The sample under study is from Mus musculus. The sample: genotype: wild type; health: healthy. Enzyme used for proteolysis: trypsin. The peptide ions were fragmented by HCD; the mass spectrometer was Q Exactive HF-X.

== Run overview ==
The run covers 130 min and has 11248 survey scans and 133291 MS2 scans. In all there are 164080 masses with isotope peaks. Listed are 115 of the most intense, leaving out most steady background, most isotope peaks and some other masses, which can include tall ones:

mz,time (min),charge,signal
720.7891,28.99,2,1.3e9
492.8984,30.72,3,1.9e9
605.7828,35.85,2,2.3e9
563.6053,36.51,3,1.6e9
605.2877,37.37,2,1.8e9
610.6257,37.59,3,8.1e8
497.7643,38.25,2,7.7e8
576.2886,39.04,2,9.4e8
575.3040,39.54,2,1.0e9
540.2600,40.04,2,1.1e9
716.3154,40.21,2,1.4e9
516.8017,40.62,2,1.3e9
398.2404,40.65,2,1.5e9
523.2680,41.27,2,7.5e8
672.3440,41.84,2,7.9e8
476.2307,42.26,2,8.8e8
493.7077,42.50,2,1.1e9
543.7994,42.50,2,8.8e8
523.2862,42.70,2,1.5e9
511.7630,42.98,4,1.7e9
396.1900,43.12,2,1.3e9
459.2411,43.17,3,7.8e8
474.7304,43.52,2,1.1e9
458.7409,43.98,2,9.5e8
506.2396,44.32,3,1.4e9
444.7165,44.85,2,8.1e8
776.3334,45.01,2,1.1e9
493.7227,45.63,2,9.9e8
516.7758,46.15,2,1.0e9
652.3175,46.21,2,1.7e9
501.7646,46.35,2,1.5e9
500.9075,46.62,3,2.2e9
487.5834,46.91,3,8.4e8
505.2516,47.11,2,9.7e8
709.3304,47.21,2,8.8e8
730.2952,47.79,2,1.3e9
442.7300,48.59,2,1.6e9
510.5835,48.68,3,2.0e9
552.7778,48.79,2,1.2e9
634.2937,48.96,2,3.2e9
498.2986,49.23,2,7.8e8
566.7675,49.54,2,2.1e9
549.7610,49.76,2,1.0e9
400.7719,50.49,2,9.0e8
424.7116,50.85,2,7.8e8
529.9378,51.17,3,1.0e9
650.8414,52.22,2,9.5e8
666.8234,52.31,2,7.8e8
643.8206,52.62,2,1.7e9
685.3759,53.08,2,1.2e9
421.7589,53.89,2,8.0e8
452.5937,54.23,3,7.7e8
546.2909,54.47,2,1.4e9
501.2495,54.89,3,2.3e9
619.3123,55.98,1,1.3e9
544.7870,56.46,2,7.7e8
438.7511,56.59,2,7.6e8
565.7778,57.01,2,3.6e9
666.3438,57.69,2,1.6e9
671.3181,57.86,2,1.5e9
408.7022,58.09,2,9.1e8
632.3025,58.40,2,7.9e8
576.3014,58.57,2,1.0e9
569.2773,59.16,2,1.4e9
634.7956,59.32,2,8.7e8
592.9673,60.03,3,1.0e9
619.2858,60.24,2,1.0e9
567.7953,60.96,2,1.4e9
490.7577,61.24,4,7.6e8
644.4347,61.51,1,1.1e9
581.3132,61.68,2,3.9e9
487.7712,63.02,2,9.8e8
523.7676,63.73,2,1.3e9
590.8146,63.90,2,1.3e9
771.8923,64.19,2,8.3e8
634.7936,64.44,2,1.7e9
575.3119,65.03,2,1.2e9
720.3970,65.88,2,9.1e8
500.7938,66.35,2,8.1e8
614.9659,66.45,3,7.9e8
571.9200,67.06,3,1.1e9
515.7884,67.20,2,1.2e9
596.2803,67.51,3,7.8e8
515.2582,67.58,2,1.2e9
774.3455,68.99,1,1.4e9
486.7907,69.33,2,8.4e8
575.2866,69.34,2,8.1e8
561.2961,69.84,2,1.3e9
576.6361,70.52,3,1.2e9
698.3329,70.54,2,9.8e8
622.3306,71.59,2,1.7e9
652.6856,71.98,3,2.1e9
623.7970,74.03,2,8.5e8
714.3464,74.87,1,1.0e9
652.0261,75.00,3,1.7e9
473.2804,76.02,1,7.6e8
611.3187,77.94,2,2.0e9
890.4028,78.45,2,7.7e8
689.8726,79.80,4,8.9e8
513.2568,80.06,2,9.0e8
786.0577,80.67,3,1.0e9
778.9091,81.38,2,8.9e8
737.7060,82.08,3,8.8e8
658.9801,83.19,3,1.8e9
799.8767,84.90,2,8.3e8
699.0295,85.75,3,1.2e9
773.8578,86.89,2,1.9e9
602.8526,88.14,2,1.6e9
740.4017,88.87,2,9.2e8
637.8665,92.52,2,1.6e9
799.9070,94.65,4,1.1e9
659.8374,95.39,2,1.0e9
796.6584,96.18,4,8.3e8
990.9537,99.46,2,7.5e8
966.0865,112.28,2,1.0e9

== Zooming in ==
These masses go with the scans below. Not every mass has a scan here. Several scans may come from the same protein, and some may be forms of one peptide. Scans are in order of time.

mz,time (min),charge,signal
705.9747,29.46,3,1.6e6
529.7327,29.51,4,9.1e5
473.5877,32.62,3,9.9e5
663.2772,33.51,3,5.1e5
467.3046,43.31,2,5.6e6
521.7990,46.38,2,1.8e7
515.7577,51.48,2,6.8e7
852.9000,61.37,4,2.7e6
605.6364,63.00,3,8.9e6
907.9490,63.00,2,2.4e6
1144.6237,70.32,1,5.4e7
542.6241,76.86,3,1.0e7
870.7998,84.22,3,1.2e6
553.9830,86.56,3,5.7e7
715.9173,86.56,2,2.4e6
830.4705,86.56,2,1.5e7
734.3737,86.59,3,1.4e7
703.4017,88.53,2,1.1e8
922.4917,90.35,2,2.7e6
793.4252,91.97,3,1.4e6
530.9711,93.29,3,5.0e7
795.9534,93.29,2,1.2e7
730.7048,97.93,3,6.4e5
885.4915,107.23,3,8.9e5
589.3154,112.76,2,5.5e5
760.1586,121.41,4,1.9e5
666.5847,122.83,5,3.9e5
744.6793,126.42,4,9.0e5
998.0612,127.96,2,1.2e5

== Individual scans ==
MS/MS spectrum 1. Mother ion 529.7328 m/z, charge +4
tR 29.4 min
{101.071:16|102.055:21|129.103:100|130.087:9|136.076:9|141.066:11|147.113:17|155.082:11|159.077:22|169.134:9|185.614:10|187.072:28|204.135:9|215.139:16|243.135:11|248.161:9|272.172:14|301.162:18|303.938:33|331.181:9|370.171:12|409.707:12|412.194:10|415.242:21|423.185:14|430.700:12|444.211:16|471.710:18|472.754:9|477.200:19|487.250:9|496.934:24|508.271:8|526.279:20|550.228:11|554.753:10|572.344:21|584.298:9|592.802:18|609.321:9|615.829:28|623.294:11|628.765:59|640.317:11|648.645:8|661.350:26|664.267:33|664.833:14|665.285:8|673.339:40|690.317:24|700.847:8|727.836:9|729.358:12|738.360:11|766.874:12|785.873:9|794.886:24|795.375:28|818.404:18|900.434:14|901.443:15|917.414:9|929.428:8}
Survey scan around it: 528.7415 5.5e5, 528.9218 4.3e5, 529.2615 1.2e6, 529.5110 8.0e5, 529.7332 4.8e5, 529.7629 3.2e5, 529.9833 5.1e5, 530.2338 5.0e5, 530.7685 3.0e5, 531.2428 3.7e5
Sequence: KGDEDDKGPPC(cam)GPVNC(cam)NEK (probable)
From: Proteasome activator complex subunit 1 (Psme1, P97371)
Annotation: y_1 147.11; y_4 550.23; y_5 664.27; y_7(2+) 430.70; y_8 917.41; b_8(2+) 423.19; b_9(2+) 471.71; b_12(2+) 628.77; y_1-H2O 129.10; y_1-NH3 130.09; imm E 102.06

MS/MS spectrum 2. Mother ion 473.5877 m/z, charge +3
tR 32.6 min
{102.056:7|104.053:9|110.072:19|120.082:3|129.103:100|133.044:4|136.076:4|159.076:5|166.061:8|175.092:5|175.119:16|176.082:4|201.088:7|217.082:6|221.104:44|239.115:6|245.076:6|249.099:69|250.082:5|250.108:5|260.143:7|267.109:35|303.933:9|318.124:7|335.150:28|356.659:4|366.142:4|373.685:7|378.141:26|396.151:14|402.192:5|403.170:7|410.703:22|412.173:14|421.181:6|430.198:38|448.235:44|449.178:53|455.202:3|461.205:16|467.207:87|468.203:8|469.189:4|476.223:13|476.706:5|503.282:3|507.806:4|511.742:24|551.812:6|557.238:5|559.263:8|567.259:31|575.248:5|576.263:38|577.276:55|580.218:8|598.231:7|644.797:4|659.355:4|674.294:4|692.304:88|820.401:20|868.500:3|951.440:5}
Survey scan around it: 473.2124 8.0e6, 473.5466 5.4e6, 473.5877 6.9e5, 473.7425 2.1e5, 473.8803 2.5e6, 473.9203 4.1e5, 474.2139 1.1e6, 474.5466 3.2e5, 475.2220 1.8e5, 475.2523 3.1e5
Sequence: TGSAPHLTHQTLR (probable)
From: Queuine tRNA-ribosyltransferase accessory subunit 2 (Qtrt2, B8ZXI1)
Annotation: y_1 175.12; y_7 868.50; y_8(2+) 503.28; y_9(2+) 551.81; y_12(2+) 659.36; b_2 159.08; imm H 110.07
Probably co-isolated: EHEAMKDELC(cam)R, 3+, precursor 473.21. Ions: b_2 267.11; y_2 335.15; b_3 396.15; y_3 448.24; y_4 577.28; b_5 598.23; y_5 692.30; y_6 820.40; y_7 951.44

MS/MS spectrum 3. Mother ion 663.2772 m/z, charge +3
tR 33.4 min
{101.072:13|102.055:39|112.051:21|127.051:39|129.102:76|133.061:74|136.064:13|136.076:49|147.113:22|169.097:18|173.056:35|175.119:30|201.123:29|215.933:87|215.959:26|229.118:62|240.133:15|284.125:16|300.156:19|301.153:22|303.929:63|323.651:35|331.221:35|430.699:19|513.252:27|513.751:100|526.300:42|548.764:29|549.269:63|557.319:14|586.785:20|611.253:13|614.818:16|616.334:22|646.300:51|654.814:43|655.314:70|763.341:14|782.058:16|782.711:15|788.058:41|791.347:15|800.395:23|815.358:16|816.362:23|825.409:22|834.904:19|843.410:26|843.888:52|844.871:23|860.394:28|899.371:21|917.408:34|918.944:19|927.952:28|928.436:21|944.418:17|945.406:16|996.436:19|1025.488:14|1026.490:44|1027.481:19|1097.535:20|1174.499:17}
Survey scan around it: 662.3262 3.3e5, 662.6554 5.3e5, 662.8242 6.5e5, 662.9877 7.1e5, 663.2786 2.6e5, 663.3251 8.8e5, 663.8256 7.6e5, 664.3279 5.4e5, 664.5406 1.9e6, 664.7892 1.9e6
Relative to scan 1, the neutral mass is about 128.09 Da lighter. Shared peaks include that scan's y_1, y_7(2+) and y_8.
Sequence: GDEDDKGPPC(cam)GPVNC(cam)NEK (probable)
From: Proteasome activator complex subunit 1 (Psme1, P97371)
Annotation: y_1 147.11; y_6 763.34; y_7 860.39; y_7(2+) 430.70; y_8 917.41; y_10 1174.50; b_2 173.06; y_1-H2O 129.10; imm E 102.06
Probably co-isolated: VEAPEDSAPPGQK, 2+, precursor 662.83. Ions: b_2 229.12; b_3 300.16; y_5 526.30; y_9 928.44; y_10 1025.49

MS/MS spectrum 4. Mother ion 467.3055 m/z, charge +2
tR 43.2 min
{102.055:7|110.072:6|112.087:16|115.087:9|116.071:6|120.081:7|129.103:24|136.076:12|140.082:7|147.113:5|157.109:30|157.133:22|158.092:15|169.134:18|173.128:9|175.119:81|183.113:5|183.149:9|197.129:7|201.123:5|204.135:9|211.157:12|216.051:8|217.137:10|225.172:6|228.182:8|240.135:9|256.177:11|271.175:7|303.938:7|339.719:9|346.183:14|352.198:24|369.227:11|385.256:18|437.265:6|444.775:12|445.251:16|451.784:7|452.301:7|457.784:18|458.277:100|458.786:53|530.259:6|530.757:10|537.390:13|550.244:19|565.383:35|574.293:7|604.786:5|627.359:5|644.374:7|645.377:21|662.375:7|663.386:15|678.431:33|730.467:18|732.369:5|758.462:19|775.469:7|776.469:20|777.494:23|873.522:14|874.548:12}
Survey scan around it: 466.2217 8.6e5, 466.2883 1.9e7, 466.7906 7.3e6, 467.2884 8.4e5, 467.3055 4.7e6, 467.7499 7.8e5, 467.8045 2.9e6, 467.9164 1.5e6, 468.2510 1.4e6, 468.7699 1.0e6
Sequence: RVPVIPPR (secure)
From: Prolargin (Prelp, Q9JK53)
Annotation: y_1 175.12; y_3 369.23; y_6 678.43; y_6(2+) 339.72; y_7 777.49; b_2 256.18; b_4 452.30; b_5 565.38; y_1-H2O 157.11; y_1-NH3 158.09; y_3-NH3 352.20; a_2 228.18; a_5 537.39; precursor-NH3(2+) 458.79; imm R-NH3 112.09

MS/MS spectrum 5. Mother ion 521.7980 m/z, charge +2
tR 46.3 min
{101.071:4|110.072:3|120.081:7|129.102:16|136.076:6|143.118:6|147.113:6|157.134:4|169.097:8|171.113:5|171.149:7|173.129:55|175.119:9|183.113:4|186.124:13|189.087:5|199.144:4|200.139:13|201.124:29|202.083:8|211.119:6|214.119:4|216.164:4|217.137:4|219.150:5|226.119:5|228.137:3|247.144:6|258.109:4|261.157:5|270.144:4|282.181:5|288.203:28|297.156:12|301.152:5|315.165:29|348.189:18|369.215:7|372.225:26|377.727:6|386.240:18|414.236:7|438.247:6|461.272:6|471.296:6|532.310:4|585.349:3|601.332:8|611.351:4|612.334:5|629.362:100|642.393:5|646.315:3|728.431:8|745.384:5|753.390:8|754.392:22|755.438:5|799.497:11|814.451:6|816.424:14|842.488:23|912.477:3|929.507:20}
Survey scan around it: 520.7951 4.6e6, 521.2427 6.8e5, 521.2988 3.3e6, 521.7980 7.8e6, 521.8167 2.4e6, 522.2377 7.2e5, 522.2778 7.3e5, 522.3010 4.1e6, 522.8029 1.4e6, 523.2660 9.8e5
Sequence: ISNVPAISNK (secure)
From: Prolargin (Prelp, Q9JK53)
Annotation: y_1 147.11; y_2 261.16; y_3 348.19; y_4 461.27; y_5 532.31; y_6 629.36; y_7 728.43; y_9 929.51; b_2 201.12; b_3 315.17; b_4 414.24; y_1-H2O 129.10; y_6-H2O 611.35; y_6-NH3 612.33; y_9-NH3 912.48; b_2-H2O 183.11; b_3-H2O 297.16; a_2 173.13; a_4 386.24; PA internal 169.10; NV-CO internal 186.12; SN internal 202.08; NV internal 214.12; PAI internal 282.18; SNV internal 301.15; PAIS internal 369.22

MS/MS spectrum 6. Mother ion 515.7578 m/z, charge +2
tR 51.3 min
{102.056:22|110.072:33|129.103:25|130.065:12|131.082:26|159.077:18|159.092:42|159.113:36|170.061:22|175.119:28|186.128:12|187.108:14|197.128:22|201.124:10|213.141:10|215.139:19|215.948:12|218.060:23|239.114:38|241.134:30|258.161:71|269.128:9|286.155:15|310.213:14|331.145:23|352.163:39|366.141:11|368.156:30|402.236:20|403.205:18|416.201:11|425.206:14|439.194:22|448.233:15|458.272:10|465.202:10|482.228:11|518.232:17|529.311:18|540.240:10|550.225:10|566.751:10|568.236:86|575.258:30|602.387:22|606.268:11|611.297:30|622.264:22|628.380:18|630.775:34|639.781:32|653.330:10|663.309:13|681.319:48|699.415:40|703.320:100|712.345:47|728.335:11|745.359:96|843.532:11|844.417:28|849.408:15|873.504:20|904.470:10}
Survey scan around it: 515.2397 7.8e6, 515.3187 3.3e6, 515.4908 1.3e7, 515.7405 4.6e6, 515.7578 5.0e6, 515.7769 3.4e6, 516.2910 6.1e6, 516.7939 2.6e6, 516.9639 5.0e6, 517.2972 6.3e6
Sequence: WVNLDNNR (secure)
From: Prolargin (Prelp, Q9JK53)
Annotation: y_1 175.12; y_3 403.21; y_4 518.23; y_6 745.36; b_2 286.16; y_6-NH3 728.34; a_2 258.16; imm W 159.09
Probably co-isolated: THEAEIVEGENHTYC(cam)IR, 4+, precursor 515.24. Ions: b_2 239.11; b_3 368.16; b_4 439.19; y_3 448.23; b_5 568.24; y_4 611.30; b_6 681.32; y_5 712.35; y_6 849.41

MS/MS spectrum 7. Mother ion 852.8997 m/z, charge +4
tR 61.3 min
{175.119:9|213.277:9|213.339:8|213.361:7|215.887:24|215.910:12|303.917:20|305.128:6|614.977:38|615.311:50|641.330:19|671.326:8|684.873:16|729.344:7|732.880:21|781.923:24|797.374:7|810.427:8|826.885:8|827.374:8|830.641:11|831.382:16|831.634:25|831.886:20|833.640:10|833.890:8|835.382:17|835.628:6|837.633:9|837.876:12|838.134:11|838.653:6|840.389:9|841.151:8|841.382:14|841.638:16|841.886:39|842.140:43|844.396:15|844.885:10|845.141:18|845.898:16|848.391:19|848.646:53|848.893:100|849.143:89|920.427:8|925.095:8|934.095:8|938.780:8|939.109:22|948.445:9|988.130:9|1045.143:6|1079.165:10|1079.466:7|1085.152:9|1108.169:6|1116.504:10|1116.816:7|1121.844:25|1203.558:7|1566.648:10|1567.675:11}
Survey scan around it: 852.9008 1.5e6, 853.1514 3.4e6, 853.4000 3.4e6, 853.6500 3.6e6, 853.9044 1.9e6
Sequence: no peptide assigned

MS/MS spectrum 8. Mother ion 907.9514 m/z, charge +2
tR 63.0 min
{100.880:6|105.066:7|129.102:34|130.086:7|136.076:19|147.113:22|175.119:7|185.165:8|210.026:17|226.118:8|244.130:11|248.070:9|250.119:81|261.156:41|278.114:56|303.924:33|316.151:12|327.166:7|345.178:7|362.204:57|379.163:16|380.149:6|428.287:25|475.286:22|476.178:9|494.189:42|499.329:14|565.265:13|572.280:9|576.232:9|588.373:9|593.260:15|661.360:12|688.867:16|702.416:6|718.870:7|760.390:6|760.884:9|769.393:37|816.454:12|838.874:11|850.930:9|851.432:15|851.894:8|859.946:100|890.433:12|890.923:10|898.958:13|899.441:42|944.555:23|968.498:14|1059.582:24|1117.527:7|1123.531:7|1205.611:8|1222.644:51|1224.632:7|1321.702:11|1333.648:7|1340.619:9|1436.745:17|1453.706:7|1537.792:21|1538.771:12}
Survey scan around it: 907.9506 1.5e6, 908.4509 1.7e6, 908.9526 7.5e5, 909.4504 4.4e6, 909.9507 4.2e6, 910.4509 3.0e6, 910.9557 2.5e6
Sequence: NYTDVYDKNNLLTNK (secure)
From: Guanine deaminase (Gda, Q9R111)
Annotation: y_1 147.11; y_2 261.16; y_3 362.20; y_4 475.29; y_5 588.37; y_6 702.42; y_7 816.45; y_8 944.56; y_9 1059.58; y_10 1222.64; y_11 1321.70; y_11(2+) 661.36; y_12 1436.75; y_12(2+) 718.87; y_13 1537.79; y_13(2+) 769.39; y_14(2+) 850.93; b_2 278.11; b_3 379.16; b_4 494.19; b_5 593.26; b_11 1340.62; b_12 1453.71; y_1-H2O 129.10; y_1-NH3 130.09; y_2-NH3 244.13; y_3-NH3 345.18; y_10-NH3 1205.61; y_13-H2O(2+) 760.39; y_13-NH3(2+) 760.88; b_4-H2O 476.18; b_5-NH3 576.23; a_2 250.12; a_5 565.27; precursor-NH3(2+) 899.44; TDV internal 316.15; YTD internal 380.15; imm Y 136.08; y_14(2+) isotope 851.43

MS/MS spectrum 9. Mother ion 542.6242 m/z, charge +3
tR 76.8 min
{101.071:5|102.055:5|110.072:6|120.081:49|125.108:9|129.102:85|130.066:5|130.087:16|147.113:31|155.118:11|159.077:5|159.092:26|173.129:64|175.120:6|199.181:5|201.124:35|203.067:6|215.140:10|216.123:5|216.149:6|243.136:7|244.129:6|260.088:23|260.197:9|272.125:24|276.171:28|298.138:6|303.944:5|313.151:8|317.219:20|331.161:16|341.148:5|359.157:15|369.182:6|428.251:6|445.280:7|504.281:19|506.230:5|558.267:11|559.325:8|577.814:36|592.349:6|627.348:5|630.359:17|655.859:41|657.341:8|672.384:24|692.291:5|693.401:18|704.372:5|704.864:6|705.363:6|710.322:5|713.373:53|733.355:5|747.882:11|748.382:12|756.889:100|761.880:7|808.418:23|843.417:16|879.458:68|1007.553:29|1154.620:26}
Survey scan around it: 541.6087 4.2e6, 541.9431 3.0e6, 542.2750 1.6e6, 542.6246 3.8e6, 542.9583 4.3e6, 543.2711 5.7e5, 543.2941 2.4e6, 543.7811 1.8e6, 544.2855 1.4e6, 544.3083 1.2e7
Sequence: LSDGVFKADTFQGLK (secure)
From: Prolargin (Prelp, Q9JK53)
Annotation: y_1 147.11; y_2 260.20; y_3 317.22; y_4 445.28; y_5 592.35; y_7 808.42; y_8 879.46; y_9 1007.55; y_9(2+) 504.28; y_10 1154.62; y_10(2+) 577.81; y_11(2+) 627.35; y_12(2+) 655.86; y_13(2+) 713.37; y_14(2+) 756.89; b_2 201.12; y_1-H2O 129.10; y_1-NH3 130.09; y_4-NH3 428.25; y_13-H2O(2+) 704.37; y_13-NH3(2+) 704.86; y_14-H2O(2+) 747.88; y_14-NH3(2+) 748.38; b_3-H2O 298.14; a_2 173.13; SD internal 203.07; SDG internal 260.09; DGV internal 272.13; FK internal 276.17; SDGV internal 359.16; imm Q 101.07; imm F 120.08; y_13-NH3(2+) isotope 705.36

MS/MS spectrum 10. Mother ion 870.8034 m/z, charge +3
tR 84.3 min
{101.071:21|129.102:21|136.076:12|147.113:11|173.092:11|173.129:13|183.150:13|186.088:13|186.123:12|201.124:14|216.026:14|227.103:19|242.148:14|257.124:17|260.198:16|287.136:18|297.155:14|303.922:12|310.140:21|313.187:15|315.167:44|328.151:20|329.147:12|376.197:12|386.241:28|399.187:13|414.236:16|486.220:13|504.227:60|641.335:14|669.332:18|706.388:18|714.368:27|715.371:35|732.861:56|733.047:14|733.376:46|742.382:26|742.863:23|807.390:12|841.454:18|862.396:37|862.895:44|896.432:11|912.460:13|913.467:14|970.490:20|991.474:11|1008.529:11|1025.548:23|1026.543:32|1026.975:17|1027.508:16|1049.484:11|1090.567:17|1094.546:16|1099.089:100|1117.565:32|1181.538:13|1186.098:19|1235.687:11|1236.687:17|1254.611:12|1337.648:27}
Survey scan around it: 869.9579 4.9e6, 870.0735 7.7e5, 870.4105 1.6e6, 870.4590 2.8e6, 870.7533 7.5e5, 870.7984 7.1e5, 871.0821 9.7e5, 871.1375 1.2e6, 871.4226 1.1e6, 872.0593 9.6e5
Compared with scan 5, this peptide measures about 1567.81 Da heavier. The peaks in common include scan 5's b_2, b_3, b_4 and y_1.
Sequence: ISNVPAISNKLEHLYLNNNSIEK (uncertain)
From: Prolargin (Prelp, Q9JK53), if the peptide is right
Annotation: y_1 147.11; y_9 1094.55; y_19(2+) 1099.09; b_2 201.12; b_3 315.17; b_4 414.24; y_1-H2O 129.10; y_19-NH3(2+) 1090.57; b_3-H2O 297.16; a_2 173.13; a_4 386.24; imm Y 136.08

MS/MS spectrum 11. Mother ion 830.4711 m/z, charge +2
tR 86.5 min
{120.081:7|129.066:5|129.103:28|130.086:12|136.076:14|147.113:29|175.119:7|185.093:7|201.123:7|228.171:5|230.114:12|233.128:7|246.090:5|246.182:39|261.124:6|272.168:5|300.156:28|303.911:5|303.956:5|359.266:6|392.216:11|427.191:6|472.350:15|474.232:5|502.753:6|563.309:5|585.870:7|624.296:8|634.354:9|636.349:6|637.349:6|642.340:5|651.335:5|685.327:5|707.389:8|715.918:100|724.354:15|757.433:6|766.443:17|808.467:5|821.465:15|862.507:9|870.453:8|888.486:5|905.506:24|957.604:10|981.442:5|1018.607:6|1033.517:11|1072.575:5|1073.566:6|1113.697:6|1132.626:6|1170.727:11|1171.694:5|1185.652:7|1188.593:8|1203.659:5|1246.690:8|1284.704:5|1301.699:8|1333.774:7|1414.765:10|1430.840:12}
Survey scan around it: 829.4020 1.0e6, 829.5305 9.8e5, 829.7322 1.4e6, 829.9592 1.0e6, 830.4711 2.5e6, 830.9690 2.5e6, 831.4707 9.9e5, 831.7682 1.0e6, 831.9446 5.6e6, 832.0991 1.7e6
Sequence: GATPYGGVKLEDLIVK (secure)
From: Acetyl-CoA acetyltransferase, mitochondrial (Acat1, Q8QZT1)
Annotation: y_1 147.11; y_2 246.18; y_3 359.27; y_4 472.35; y_8 957.60; y_10 1113.70; y_11 1170.73; y_12 1333.77; y_13 1430.84; y_13(2+) 715.92; y_14(2+) 766.44; b_2 129.07; b_3 230.11; b_11 1073.57; b_12 1188.59; b_13(2+) 651.34; b_14 1414.77; y_1-H2O 129.10; y_1-NH3 130.09; y_2-H2O 228.17; y_14-H2O(2+) 757.43; b_8-H2O 685.33; b_13-H2O(2+) 642.34; precursor-H2O(2+) 821.47; PY-CO internal 233.13; PY internal 261.12; imm Y 136.08

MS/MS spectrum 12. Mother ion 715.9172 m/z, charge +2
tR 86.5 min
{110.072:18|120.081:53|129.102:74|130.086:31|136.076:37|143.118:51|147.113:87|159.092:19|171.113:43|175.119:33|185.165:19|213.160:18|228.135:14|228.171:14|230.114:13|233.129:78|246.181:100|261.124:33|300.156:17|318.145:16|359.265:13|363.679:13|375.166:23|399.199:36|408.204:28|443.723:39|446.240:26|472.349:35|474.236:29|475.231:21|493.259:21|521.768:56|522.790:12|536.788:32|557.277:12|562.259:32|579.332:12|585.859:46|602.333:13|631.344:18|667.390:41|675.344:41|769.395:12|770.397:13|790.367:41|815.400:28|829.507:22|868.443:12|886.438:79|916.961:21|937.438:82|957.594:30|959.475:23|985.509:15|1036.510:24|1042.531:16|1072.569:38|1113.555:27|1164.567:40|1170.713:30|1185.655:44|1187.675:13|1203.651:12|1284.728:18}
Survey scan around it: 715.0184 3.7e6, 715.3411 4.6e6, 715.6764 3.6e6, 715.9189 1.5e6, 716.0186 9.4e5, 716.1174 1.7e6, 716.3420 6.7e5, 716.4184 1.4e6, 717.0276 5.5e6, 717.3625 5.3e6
Against scan 11, this peptide measures about 229.11 Da lighter. The two peak together, so the shorter may have broken off the longer in the ion source. The peaks in common include scan 11's y_1, y_2, y_3, y_4, y_8 and y_11. Shifted by that mass, divided by the ion's charge: scan 11's b_12 to 959.48 (b_9 here), b_13(2+) to 536.79 (b_10(2+) here), b_14 to 1185.66 (b_11 here).
Sequence: PYGGVKLEDLIVK (secure)
From: Acetyl-CoA acetyltransferase, mitochondrial (Acat1, Q8QZT1)
Annotation: y_1 147.11; y_2 246.18; y_3 359.27; y_4 472.35; y_7 829.51; y_8 957.59; y_11 1170.71; y_11(2+) 585.86; y_12(2+) 667.39; b_2 261.12; b_3 318.15; b_4 375.17; b_5 474.24; b_6 602.33; b_9 959.48; b_10 1072.57; b_10(2+) 536.79; b_11 1185.66; b_12 1284.73; y_1-H2O 129.10; y_1-NH3 130.09; y_2-H2O 228.17; a_2 233.13; a_5 446.24; IV-CO internal 185.17; IV internal 213.16; imm Y 136.08

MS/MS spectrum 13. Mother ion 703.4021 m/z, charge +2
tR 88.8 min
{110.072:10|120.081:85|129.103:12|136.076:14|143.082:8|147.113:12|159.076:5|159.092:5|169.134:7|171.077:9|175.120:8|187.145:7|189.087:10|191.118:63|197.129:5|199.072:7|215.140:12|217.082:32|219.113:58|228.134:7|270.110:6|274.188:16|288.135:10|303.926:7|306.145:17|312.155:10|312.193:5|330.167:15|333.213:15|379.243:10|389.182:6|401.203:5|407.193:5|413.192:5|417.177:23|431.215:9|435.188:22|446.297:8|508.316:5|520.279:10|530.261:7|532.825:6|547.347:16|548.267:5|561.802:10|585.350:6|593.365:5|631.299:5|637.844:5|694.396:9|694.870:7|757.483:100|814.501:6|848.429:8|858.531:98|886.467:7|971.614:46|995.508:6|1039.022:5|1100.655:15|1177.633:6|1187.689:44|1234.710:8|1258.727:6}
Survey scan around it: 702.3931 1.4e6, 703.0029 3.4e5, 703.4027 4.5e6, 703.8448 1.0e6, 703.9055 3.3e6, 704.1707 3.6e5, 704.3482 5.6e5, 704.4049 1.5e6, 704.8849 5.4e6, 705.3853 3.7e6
Sequence: FASEITPITISVK (secure)
From: Acetyl-CoA acetyltransferase, mitochondrial (Acat1, Q8QZT1)
Annotation: y_1 147.11; y_3 333.21; y_4 446.30; y_5 547.35; y_7 757.48; y_7(2+) 379.24; y_8 858.53; y_9 971.61; y_10 1100.66; y_11 1187.69; y_12 1258.73; b_2 219.11; b_3 306.15; b_4 435.19; b_5 548.27; y_1-H2O 129.10; b_3-H2O 288.14; b_4-H2O 417.18; b_5-H2O 530.26; a_2 191.12; a_4 407.19; a_5 520.28; precursor-H2O(2+) 694.40; AS internal 159.08; IT-CO internal 187.15; SE-CO internal 189.09; IT-H2O internal 197.13; SE-H2O internal 199.07; IT internal 215.14; SE internal 217.08; SEI-H2O internal 312.16; ITP internal 312.19; SEI internal 330.17; ASEI internal 401.20; SEIT internal 431.22; imm F 120.08

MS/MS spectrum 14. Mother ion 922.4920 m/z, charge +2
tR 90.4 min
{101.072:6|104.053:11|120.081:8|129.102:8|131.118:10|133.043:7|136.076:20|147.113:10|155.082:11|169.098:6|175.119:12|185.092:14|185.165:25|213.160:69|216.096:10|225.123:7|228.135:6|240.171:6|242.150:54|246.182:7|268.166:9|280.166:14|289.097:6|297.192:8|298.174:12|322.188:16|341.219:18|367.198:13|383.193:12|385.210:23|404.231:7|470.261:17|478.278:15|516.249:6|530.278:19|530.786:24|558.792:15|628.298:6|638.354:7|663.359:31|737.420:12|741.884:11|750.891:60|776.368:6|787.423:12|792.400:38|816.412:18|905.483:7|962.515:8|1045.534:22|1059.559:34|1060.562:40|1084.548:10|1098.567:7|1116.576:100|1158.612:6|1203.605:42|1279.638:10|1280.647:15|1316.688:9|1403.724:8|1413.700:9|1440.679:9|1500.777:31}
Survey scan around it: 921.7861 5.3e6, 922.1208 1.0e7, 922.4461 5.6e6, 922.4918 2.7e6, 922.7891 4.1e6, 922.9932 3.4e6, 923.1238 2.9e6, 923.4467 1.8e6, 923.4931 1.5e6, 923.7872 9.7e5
Sequence: VLMPSLSPTMEQGNIVK (secure)
From: Pyruvate dehydrogenase protein X component, mitochondrial (Pdhx, Q8BKZ9)
Annotation: y_1 147.11; y_2 246.18; y_10 1116.58; y_10(2+) 558.79; y_11 1203.61; y_12 1316.69; y_13 1403.72; y_14 1500.78; y_14(2+) 750.89; y_15(2+) 816.41; b_2 213.16; y_1-H2O 129.10; y_10-H2O 1098.57; y_14-H2O(2+) 741.88; a_2 185.17; PSL-H2O internal 280.17; PSL internal 298.17; PSLS internal 385.21; imm Q 101.07; imm M 104.05
Probably co-isolated: LQVEPAVDTSGVQC(cam)YGPGIEGQGVFR, 3+, precursor 921.79. Ions: y_1 175.12; b_2 242.15; y_2 322.19; b_3 341.22; b_4 470.26; y_4 478.28; b_6 638.35; y_6 663.36; b_7 737.42; y_7 792.40; y_8 905.48; y_10 1059.56; y_12 1279.64

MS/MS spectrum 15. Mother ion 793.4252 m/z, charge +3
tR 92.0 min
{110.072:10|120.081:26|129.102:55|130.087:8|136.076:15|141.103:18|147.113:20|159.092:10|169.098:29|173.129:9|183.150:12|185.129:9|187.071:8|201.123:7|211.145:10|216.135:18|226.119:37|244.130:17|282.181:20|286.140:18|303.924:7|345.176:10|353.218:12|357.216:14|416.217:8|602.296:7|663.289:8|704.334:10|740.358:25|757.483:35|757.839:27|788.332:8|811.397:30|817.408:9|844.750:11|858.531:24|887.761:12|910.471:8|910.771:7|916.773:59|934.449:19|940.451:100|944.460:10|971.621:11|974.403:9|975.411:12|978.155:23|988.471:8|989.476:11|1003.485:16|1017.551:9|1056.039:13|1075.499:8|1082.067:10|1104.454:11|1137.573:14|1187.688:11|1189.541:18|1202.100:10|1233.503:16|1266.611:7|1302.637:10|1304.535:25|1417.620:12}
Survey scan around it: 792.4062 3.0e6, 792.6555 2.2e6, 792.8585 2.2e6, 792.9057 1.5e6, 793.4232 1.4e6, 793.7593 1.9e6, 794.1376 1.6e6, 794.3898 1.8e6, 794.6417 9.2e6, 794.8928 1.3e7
Relative to scan 13, this peptide measures about 972.46 Da heavier. Recurring here: that scan's y_1, y_7, y_8, y_9 and y_11.
Sequence: SKEAWDAGKFASEITPITISVK (probable)
From: Acetyl-CoA acetyltransferase, mitochondrial (Acat1, Q8QZT1)
Annotation: y_1 147.11; y_7 757.48; y_8 858.53; y_9 971.62; y_11 1187.69; y_19(2+) 1017.55; y_20(2+) 1082.07; b_2 216.14; b_3 345.18; b_4 416.22; b_5 602.30; b_13(2+) 704.33; b_15(2+) 811.40; y_1-H2O 129.10; y_1-NH3 130.09; imm F 120.08; imm W 159.09
Probably co-isolated: FGSFHSPALEDADFDGKPMVLVAGQYSTGK, 4+, precursor 793.63. Ions: b_6 663.29; y_7 740.36; y_9 910.47; b_9 944.46

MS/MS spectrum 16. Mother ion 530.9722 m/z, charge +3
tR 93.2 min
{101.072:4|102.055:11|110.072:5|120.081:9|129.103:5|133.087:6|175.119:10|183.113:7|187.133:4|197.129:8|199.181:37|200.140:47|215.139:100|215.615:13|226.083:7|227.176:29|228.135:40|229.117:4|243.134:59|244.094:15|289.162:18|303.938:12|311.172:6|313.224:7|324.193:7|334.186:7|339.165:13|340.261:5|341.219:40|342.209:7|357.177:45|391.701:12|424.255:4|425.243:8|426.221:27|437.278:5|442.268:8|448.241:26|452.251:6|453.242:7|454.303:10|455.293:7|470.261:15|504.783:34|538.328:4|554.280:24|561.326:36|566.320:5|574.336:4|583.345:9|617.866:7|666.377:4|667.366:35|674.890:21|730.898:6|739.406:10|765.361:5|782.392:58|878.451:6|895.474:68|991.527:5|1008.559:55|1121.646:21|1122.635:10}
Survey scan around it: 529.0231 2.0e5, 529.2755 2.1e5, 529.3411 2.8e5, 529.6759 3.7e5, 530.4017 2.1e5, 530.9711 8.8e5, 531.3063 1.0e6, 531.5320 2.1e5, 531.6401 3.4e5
Sequence: LENLLLLDLQHNR (secure)
From: Prolargin (Prelp, Q9JK53)
Annotation: y_1 175.12; y_2 289.16; y_3 426.22; y_4 554.28; y_5 667.37; y_5(2+) 334.19; y_6 782.39; y_6(2+) 391.70; y_7 895.47; y_7(2+) 448.24; y_8 1008.56; y_8(2+) 504.78; y_9 1121.65; y_9(2+) 561.33; y_10(2+) 617.87; y_11(2+) 674.89; y_12(2+) 739.41; b_2 243.13; b_3 357.18; b_4 470.26; b_5 583.35; y_6-NH3 765.36; y_7-NH3 878.45; y_8-NH3 991.53; y_11-NH3(2+) 666.38; y_12-NH3(2+) 730.90; b_3-H2O 339.17; b_4-H2O 452.25; b_5-NH3 566.32; a_2 215.14; a_4 442.27; LL-CO internal 199.18; NL-CO internal 200.14; EN-H2O internal 226.08; LL internal 227.18; NL internal 228.14; LD internal 229.12; EN internal 244.09; LLL internal 340.26; NLL internal 341.22; NLLL internal 454.30; imm Q 101.07; imm E 102.06; imm H 110.07

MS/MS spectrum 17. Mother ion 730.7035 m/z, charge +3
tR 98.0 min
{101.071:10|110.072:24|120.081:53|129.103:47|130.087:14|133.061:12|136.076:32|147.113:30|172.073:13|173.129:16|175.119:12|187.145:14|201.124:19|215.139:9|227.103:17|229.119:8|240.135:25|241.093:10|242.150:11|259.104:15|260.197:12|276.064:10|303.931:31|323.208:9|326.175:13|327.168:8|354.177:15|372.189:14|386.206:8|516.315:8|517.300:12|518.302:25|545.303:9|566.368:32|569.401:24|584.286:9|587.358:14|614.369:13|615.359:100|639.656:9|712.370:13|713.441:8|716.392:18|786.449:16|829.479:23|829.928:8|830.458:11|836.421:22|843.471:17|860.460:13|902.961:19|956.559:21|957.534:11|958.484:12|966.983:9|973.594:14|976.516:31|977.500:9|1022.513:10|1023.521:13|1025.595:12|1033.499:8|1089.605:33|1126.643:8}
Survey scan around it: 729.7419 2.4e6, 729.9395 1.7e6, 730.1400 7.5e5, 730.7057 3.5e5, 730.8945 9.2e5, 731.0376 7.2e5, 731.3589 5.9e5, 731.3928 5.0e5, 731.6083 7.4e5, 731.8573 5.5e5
Sequence: GSLQFEDKWDFMHPIVLK (probable)
From: Cullin-5 (Cul5, Q9D5V5)
Annotation: y_1 147.11; y_2 260.20; y_5 569.40; y_14(2+) 902.96; y_15(2+) 966.98; y_16(2+) 1023.52; b_4 386.21; b_17(2+) 1022.51; y_1-H2O 129.10; y_1-NH3 130.09; y_15-NH3(2+) 958.48; b_3-H2O 240.14; imm Q 101.07; imm H 110.07; imm F 120.08
Probably co-isolated: GNSIIM(ox)LEALERV, 2+, precursor 730.89. Ions: b_2 172.07; b_3 259.10; b_4 372.19; y_4 516.32; y_6 716.39; y_7 829.48; y_8 976.52; y_9 1089.61

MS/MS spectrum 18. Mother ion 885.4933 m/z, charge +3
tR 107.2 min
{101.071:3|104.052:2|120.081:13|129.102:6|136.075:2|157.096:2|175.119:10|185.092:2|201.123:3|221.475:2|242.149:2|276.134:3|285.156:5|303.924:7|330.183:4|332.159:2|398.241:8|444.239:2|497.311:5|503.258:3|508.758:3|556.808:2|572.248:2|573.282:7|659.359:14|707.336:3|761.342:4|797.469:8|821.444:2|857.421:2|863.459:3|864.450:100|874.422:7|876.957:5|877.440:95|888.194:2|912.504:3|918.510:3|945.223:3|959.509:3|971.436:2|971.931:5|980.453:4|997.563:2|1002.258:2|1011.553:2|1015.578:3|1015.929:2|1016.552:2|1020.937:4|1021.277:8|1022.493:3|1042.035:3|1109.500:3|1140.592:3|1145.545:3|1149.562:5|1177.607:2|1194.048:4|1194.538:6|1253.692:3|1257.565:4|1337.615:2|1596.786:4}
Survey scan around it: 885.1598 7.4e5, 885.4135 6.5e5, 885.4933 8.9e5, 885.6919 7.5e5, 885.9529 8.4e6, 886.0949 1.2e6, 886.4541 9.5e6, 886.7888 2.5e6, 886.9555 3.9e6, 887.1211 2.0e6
Sequence: no confident match

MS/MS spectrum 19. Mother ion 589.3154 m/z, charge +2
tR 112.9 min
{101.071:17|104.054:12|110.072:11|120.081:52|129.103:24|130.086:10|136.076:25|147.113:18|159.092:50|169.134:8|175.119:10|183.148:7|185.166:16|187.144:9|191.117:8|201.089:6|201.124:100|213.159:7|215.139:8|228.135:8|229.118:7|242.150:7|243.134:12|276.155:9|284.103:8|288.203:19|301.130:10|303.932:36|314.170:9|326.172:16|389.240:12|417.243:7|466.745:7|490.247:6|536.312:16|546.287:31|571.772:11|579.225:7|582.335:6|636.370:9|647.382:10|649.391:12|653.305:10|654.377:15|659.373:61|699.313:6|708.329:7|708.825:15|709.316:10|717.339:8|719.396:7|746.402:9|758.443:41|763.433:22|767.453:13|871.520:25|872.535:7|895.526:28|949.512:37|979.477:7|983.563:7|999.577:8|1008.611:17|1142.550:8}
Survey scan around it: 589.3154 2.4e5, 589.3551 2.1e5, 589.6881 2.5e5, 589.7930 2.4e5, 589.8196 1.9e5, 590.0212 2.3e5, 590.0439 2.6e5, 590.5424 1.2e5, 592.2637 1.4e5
Sequence: DIWNIFLEK (secure)
From: Rho guanine nucleotide exchange factor 11 (Arhgef11, Q68FM7)
Annotation: y_1 147.11; y_2 276.16; y_3 389.24; y_4 536.31; y_5 649.39; y_6 763.43; y_7 949.51; b_2 229.12; y_1-H2O 129.10; y_1-NH3 130.09; y_6-NH3 746.40; y_7-NH3(2+) 466.75; a_2 201.12; imm F 120.08; imm W 159.09
Probably co-isolated: KLPVESIQIVLEELR, 3+, precursor 589.36. Ions: y_1 175.12; y_2 288.20; y_3 417.24; y_4 546.29; b_6 654.38; y_5 659.37; y_6 758.44; y_7 871.52; b_8 895.53; y_8 999.58; b_9 1008.61

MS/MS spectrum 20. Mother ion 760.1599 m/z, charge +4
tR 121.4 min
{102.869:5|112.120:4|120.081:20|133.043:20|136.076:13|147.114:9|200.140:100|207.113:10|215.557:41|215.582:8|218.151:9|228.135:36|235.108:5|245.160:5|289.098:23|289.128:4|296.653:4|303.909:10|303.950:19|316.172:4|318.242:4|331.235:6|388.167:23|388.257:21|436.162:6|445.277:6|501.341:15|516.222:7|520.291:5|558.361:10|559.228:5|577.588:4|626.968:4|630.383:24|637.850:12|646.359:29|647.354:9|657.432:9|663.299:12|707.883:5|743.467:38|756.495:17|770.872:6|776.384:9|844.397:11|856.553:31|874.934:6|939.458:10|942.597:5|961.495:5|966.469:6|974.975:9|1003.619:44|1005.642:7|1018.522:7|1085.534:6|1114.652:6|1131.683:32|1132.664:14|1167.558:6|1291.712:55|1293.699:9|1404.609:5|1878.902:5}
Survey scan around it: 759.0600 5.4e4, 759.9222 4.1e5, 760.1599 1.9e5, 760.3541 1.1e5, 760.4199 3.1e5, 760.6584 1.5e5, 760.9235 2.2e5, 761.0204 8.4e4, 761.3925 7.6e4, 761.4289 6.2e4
Sequence: YAGLKKEDIAMWEVNEAFSVVVLANIK (probable)
From: Acetyl-CoA acetyltransferase, mitochondrial (Acat1, Q8QZT1)
Annotation: y_1 147.11; y_4 445.28; y_5 558.36; y_6 657.43; y_7 756.50; y_9 942.60; b_2 235.11; b_15(2+) 874.93; b_16(2+) 939.46; b_17(2+) 974.98; b_17-NH3(2+) 966.47; a_2 207.11; imm F 120.08; imm Y 136.08
Probably co-isolated: NIC(cam)QFLIEIGLAK, 2+, precursor 759.92. Ions: y_2 218.15; b_2 228.14; y_3 331.24; b_3 388.17; y_4 388.26; y_5 501.34; b_4 516.22; y_6 630.38; y_7 743.47; y_8 856.55; y_9 1003.62; y_10 1131.68; y_11 1291.71

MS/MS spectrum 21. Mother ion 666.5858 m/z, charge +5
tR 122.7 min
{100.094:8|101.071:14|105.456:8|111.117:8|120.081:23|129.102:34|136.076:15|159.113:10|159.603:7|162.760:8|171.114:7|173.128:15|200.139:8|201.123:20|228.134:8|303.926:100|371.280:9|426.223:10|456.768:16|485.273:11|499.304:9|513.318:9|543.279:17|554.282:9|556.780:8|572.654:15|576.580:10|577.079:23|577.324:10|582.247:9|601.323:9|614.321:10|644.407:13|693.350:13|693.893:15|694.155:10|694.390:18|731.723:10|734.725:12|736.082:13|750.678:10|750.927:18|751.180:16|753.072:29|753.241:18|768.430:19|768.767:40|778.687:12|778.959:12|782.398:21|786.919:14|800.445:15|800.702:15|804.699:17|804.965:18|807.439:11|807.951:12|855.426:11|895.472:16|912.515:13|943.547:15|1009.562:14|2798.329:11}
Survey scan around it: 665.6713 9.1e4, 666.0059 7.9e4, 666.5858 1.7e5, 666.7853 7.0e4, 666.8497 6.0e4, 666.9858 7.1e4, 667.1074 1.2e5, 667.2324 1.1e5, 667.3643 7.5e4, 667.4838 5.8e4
Sequence: LSQNLISRIPPGVFSKLENLLLLDLQHNR isolated at M+1 (probable)
From: Prolargin (Prelp, Q9JK53)
Annotation: y_3 426.22; y_4 554.28; y_6 782.40; y_7 895.47; y_19(3+) 736.08; y_20(3+) 768.43; b_2 201.12; b_8 912.52; b_8(2+) 456.77; b_9(2+) 513.32; a_2 173.13; imm Q 101.07; imm F 120.08; y_20(3+) isotope 768.77

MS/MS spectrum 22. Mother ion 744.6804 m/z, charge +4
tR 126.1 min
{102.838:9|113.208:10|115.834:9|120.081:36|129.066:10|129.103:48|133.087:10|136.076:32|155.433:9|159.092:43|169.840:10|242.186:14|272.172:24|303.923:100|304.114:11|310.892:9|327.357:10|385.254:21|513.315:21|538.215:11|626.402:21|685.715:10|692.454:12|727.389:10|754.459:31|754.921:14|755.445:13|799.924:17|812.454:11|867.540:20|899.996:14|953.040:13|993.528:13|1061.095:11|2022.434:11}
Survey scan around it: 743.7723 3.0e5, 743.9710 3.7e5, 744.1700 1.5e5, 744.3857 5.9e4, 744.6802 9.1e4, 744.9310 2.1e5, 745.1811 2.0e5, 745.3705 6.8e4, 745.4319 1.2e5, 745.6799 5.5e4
Sequence: LKPEIKDVTEQLNLVTTWLQLQIPR (probable)
From: Proteasome activator complex subunit 1 (Psme1, P97371)
Annotation: y_2 272.17; y_3 385.25; y_4 513.32; y_5 626.40; y_6 754.46; y_7 867.54; b_2 242.19; b_13(2+) 754.92; b_17-H2O(2+) 953.04; imm W 159.09

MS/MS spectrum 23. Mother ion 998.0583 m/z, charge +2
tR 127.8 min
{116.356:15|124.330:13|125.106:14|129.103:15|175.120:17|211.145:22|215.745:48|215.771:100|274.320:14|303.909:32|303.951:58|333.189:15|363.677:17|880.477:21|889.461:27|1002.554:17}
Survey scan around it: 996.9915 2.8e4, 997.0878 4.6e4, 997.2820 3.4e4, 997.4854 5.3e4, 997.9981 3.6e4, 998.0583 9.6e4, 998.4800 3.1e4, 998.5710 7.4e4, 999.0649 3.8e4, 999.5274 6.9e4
Sequence: LPLAVQEELLSLVQEASR (probable)
From: Protein KHNYN (Khnyn, Q80U38)
Annotation: y_1 175.12; y_3 333.19; y_8 889.46; y_9 1002.55; b_2 211.15; b_8 880.48

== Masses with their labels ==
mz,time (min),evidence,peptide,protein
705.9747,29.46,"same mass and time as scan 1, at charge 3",KGDEDDKGPPC(cam)GPVNC(cam)NEK,Psme1
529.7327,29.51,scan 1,KGDEDDKGPPC(cam)GPVNC(cam)NEK,Psme1
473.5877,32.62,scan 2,TGSAPHLTHQTLR,Qtrt2
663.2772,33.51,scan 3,GDEDDKGPPC(cam)GPVNC(cam)NEK,Psme1
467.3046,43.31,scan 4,RVPVIPPR,Prelp
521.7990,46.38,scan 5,ISNVPAISNK,Prelp
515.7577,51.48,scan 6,WVNLDNNR,Prelp
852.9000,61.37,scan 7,unlabelled,-
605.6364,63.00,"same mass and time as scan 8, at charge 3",NYTDVYDKNNLLTNK,Gda
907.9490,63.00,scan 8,NYTDVYDKNNLLTNK,Gda
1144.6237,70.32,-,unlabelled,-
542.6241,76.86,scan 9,LSDGVFKADTFQGLK,Prelp
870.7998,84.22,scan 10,ISNVPAISNKLEHLYLNNNSIEK (uncertain),"Prelp, if the peptide is right"
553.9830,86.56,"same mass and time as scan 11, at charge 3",GATPYGGVKLEDLIVK,Acat1
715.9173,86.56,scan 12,PYGGVKLEDLIVK,Acat1
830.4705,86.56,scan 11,GATPYGGVKLEDLIVK,Acat1
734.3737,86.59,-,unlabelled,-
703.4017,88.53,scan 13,FASEITPITISVK,Acat1
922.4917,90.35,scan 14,VLMPSLSPTMEQGNIVK,Pdhx
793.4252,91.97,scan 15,SKEAWDAGKFASEITPITISVK,Acat1
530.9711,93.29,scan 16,LENLLLLDLQHNR,Prelp
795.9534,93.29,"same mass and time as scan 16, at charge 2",LENLLLLDLQHNR,Prelp
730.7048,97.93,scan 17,GSLQFEDKWDFMHPIVLK,Cul5
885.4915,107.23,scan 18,unlabelled,-
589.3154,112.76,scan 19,DIWNIFLEK,Arhgef11
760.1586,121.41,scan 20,YAGLKKEDIAMWEVNEAFSVVVLANIK,Acat1
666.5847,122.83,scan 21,LSQNLISRIPPGVFSKLENLLLLDLQHNR isolated at M+1,Prelp
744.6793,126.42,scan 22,LKPEIKDVTEQLNLVTTWLQLQIPR,Psme1
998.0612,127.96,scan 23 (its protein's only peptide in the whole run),LPLAVQEELLSLVQEASR,Khnyn (rests on one peptide)

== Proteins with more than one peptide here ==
- Scans 1, 3 and 22: 3 peptides of Proteasome activator complex subunit 1 (Psme1, P97371). These scans cover residues 91-109 and 117-141 of its 249 residues.
- Scans 4, 5, 6, 9, 16 and 21: 6 peptides of Prolargin (Prelp, Q9JK53). These scans cover residues 92-99, 126-133, 174-217 and 299-308 of its 378 residues. Scan 10 may belong here too.
- Scans 11, 12, 13, 15 and 20: 5 peptides of Acetyl-CoA acetyltransferase, mitochondrial (Acat1, Q8QZT1). These scans cover residues 163-178, 219-240 and 336-362 of its 424 residues.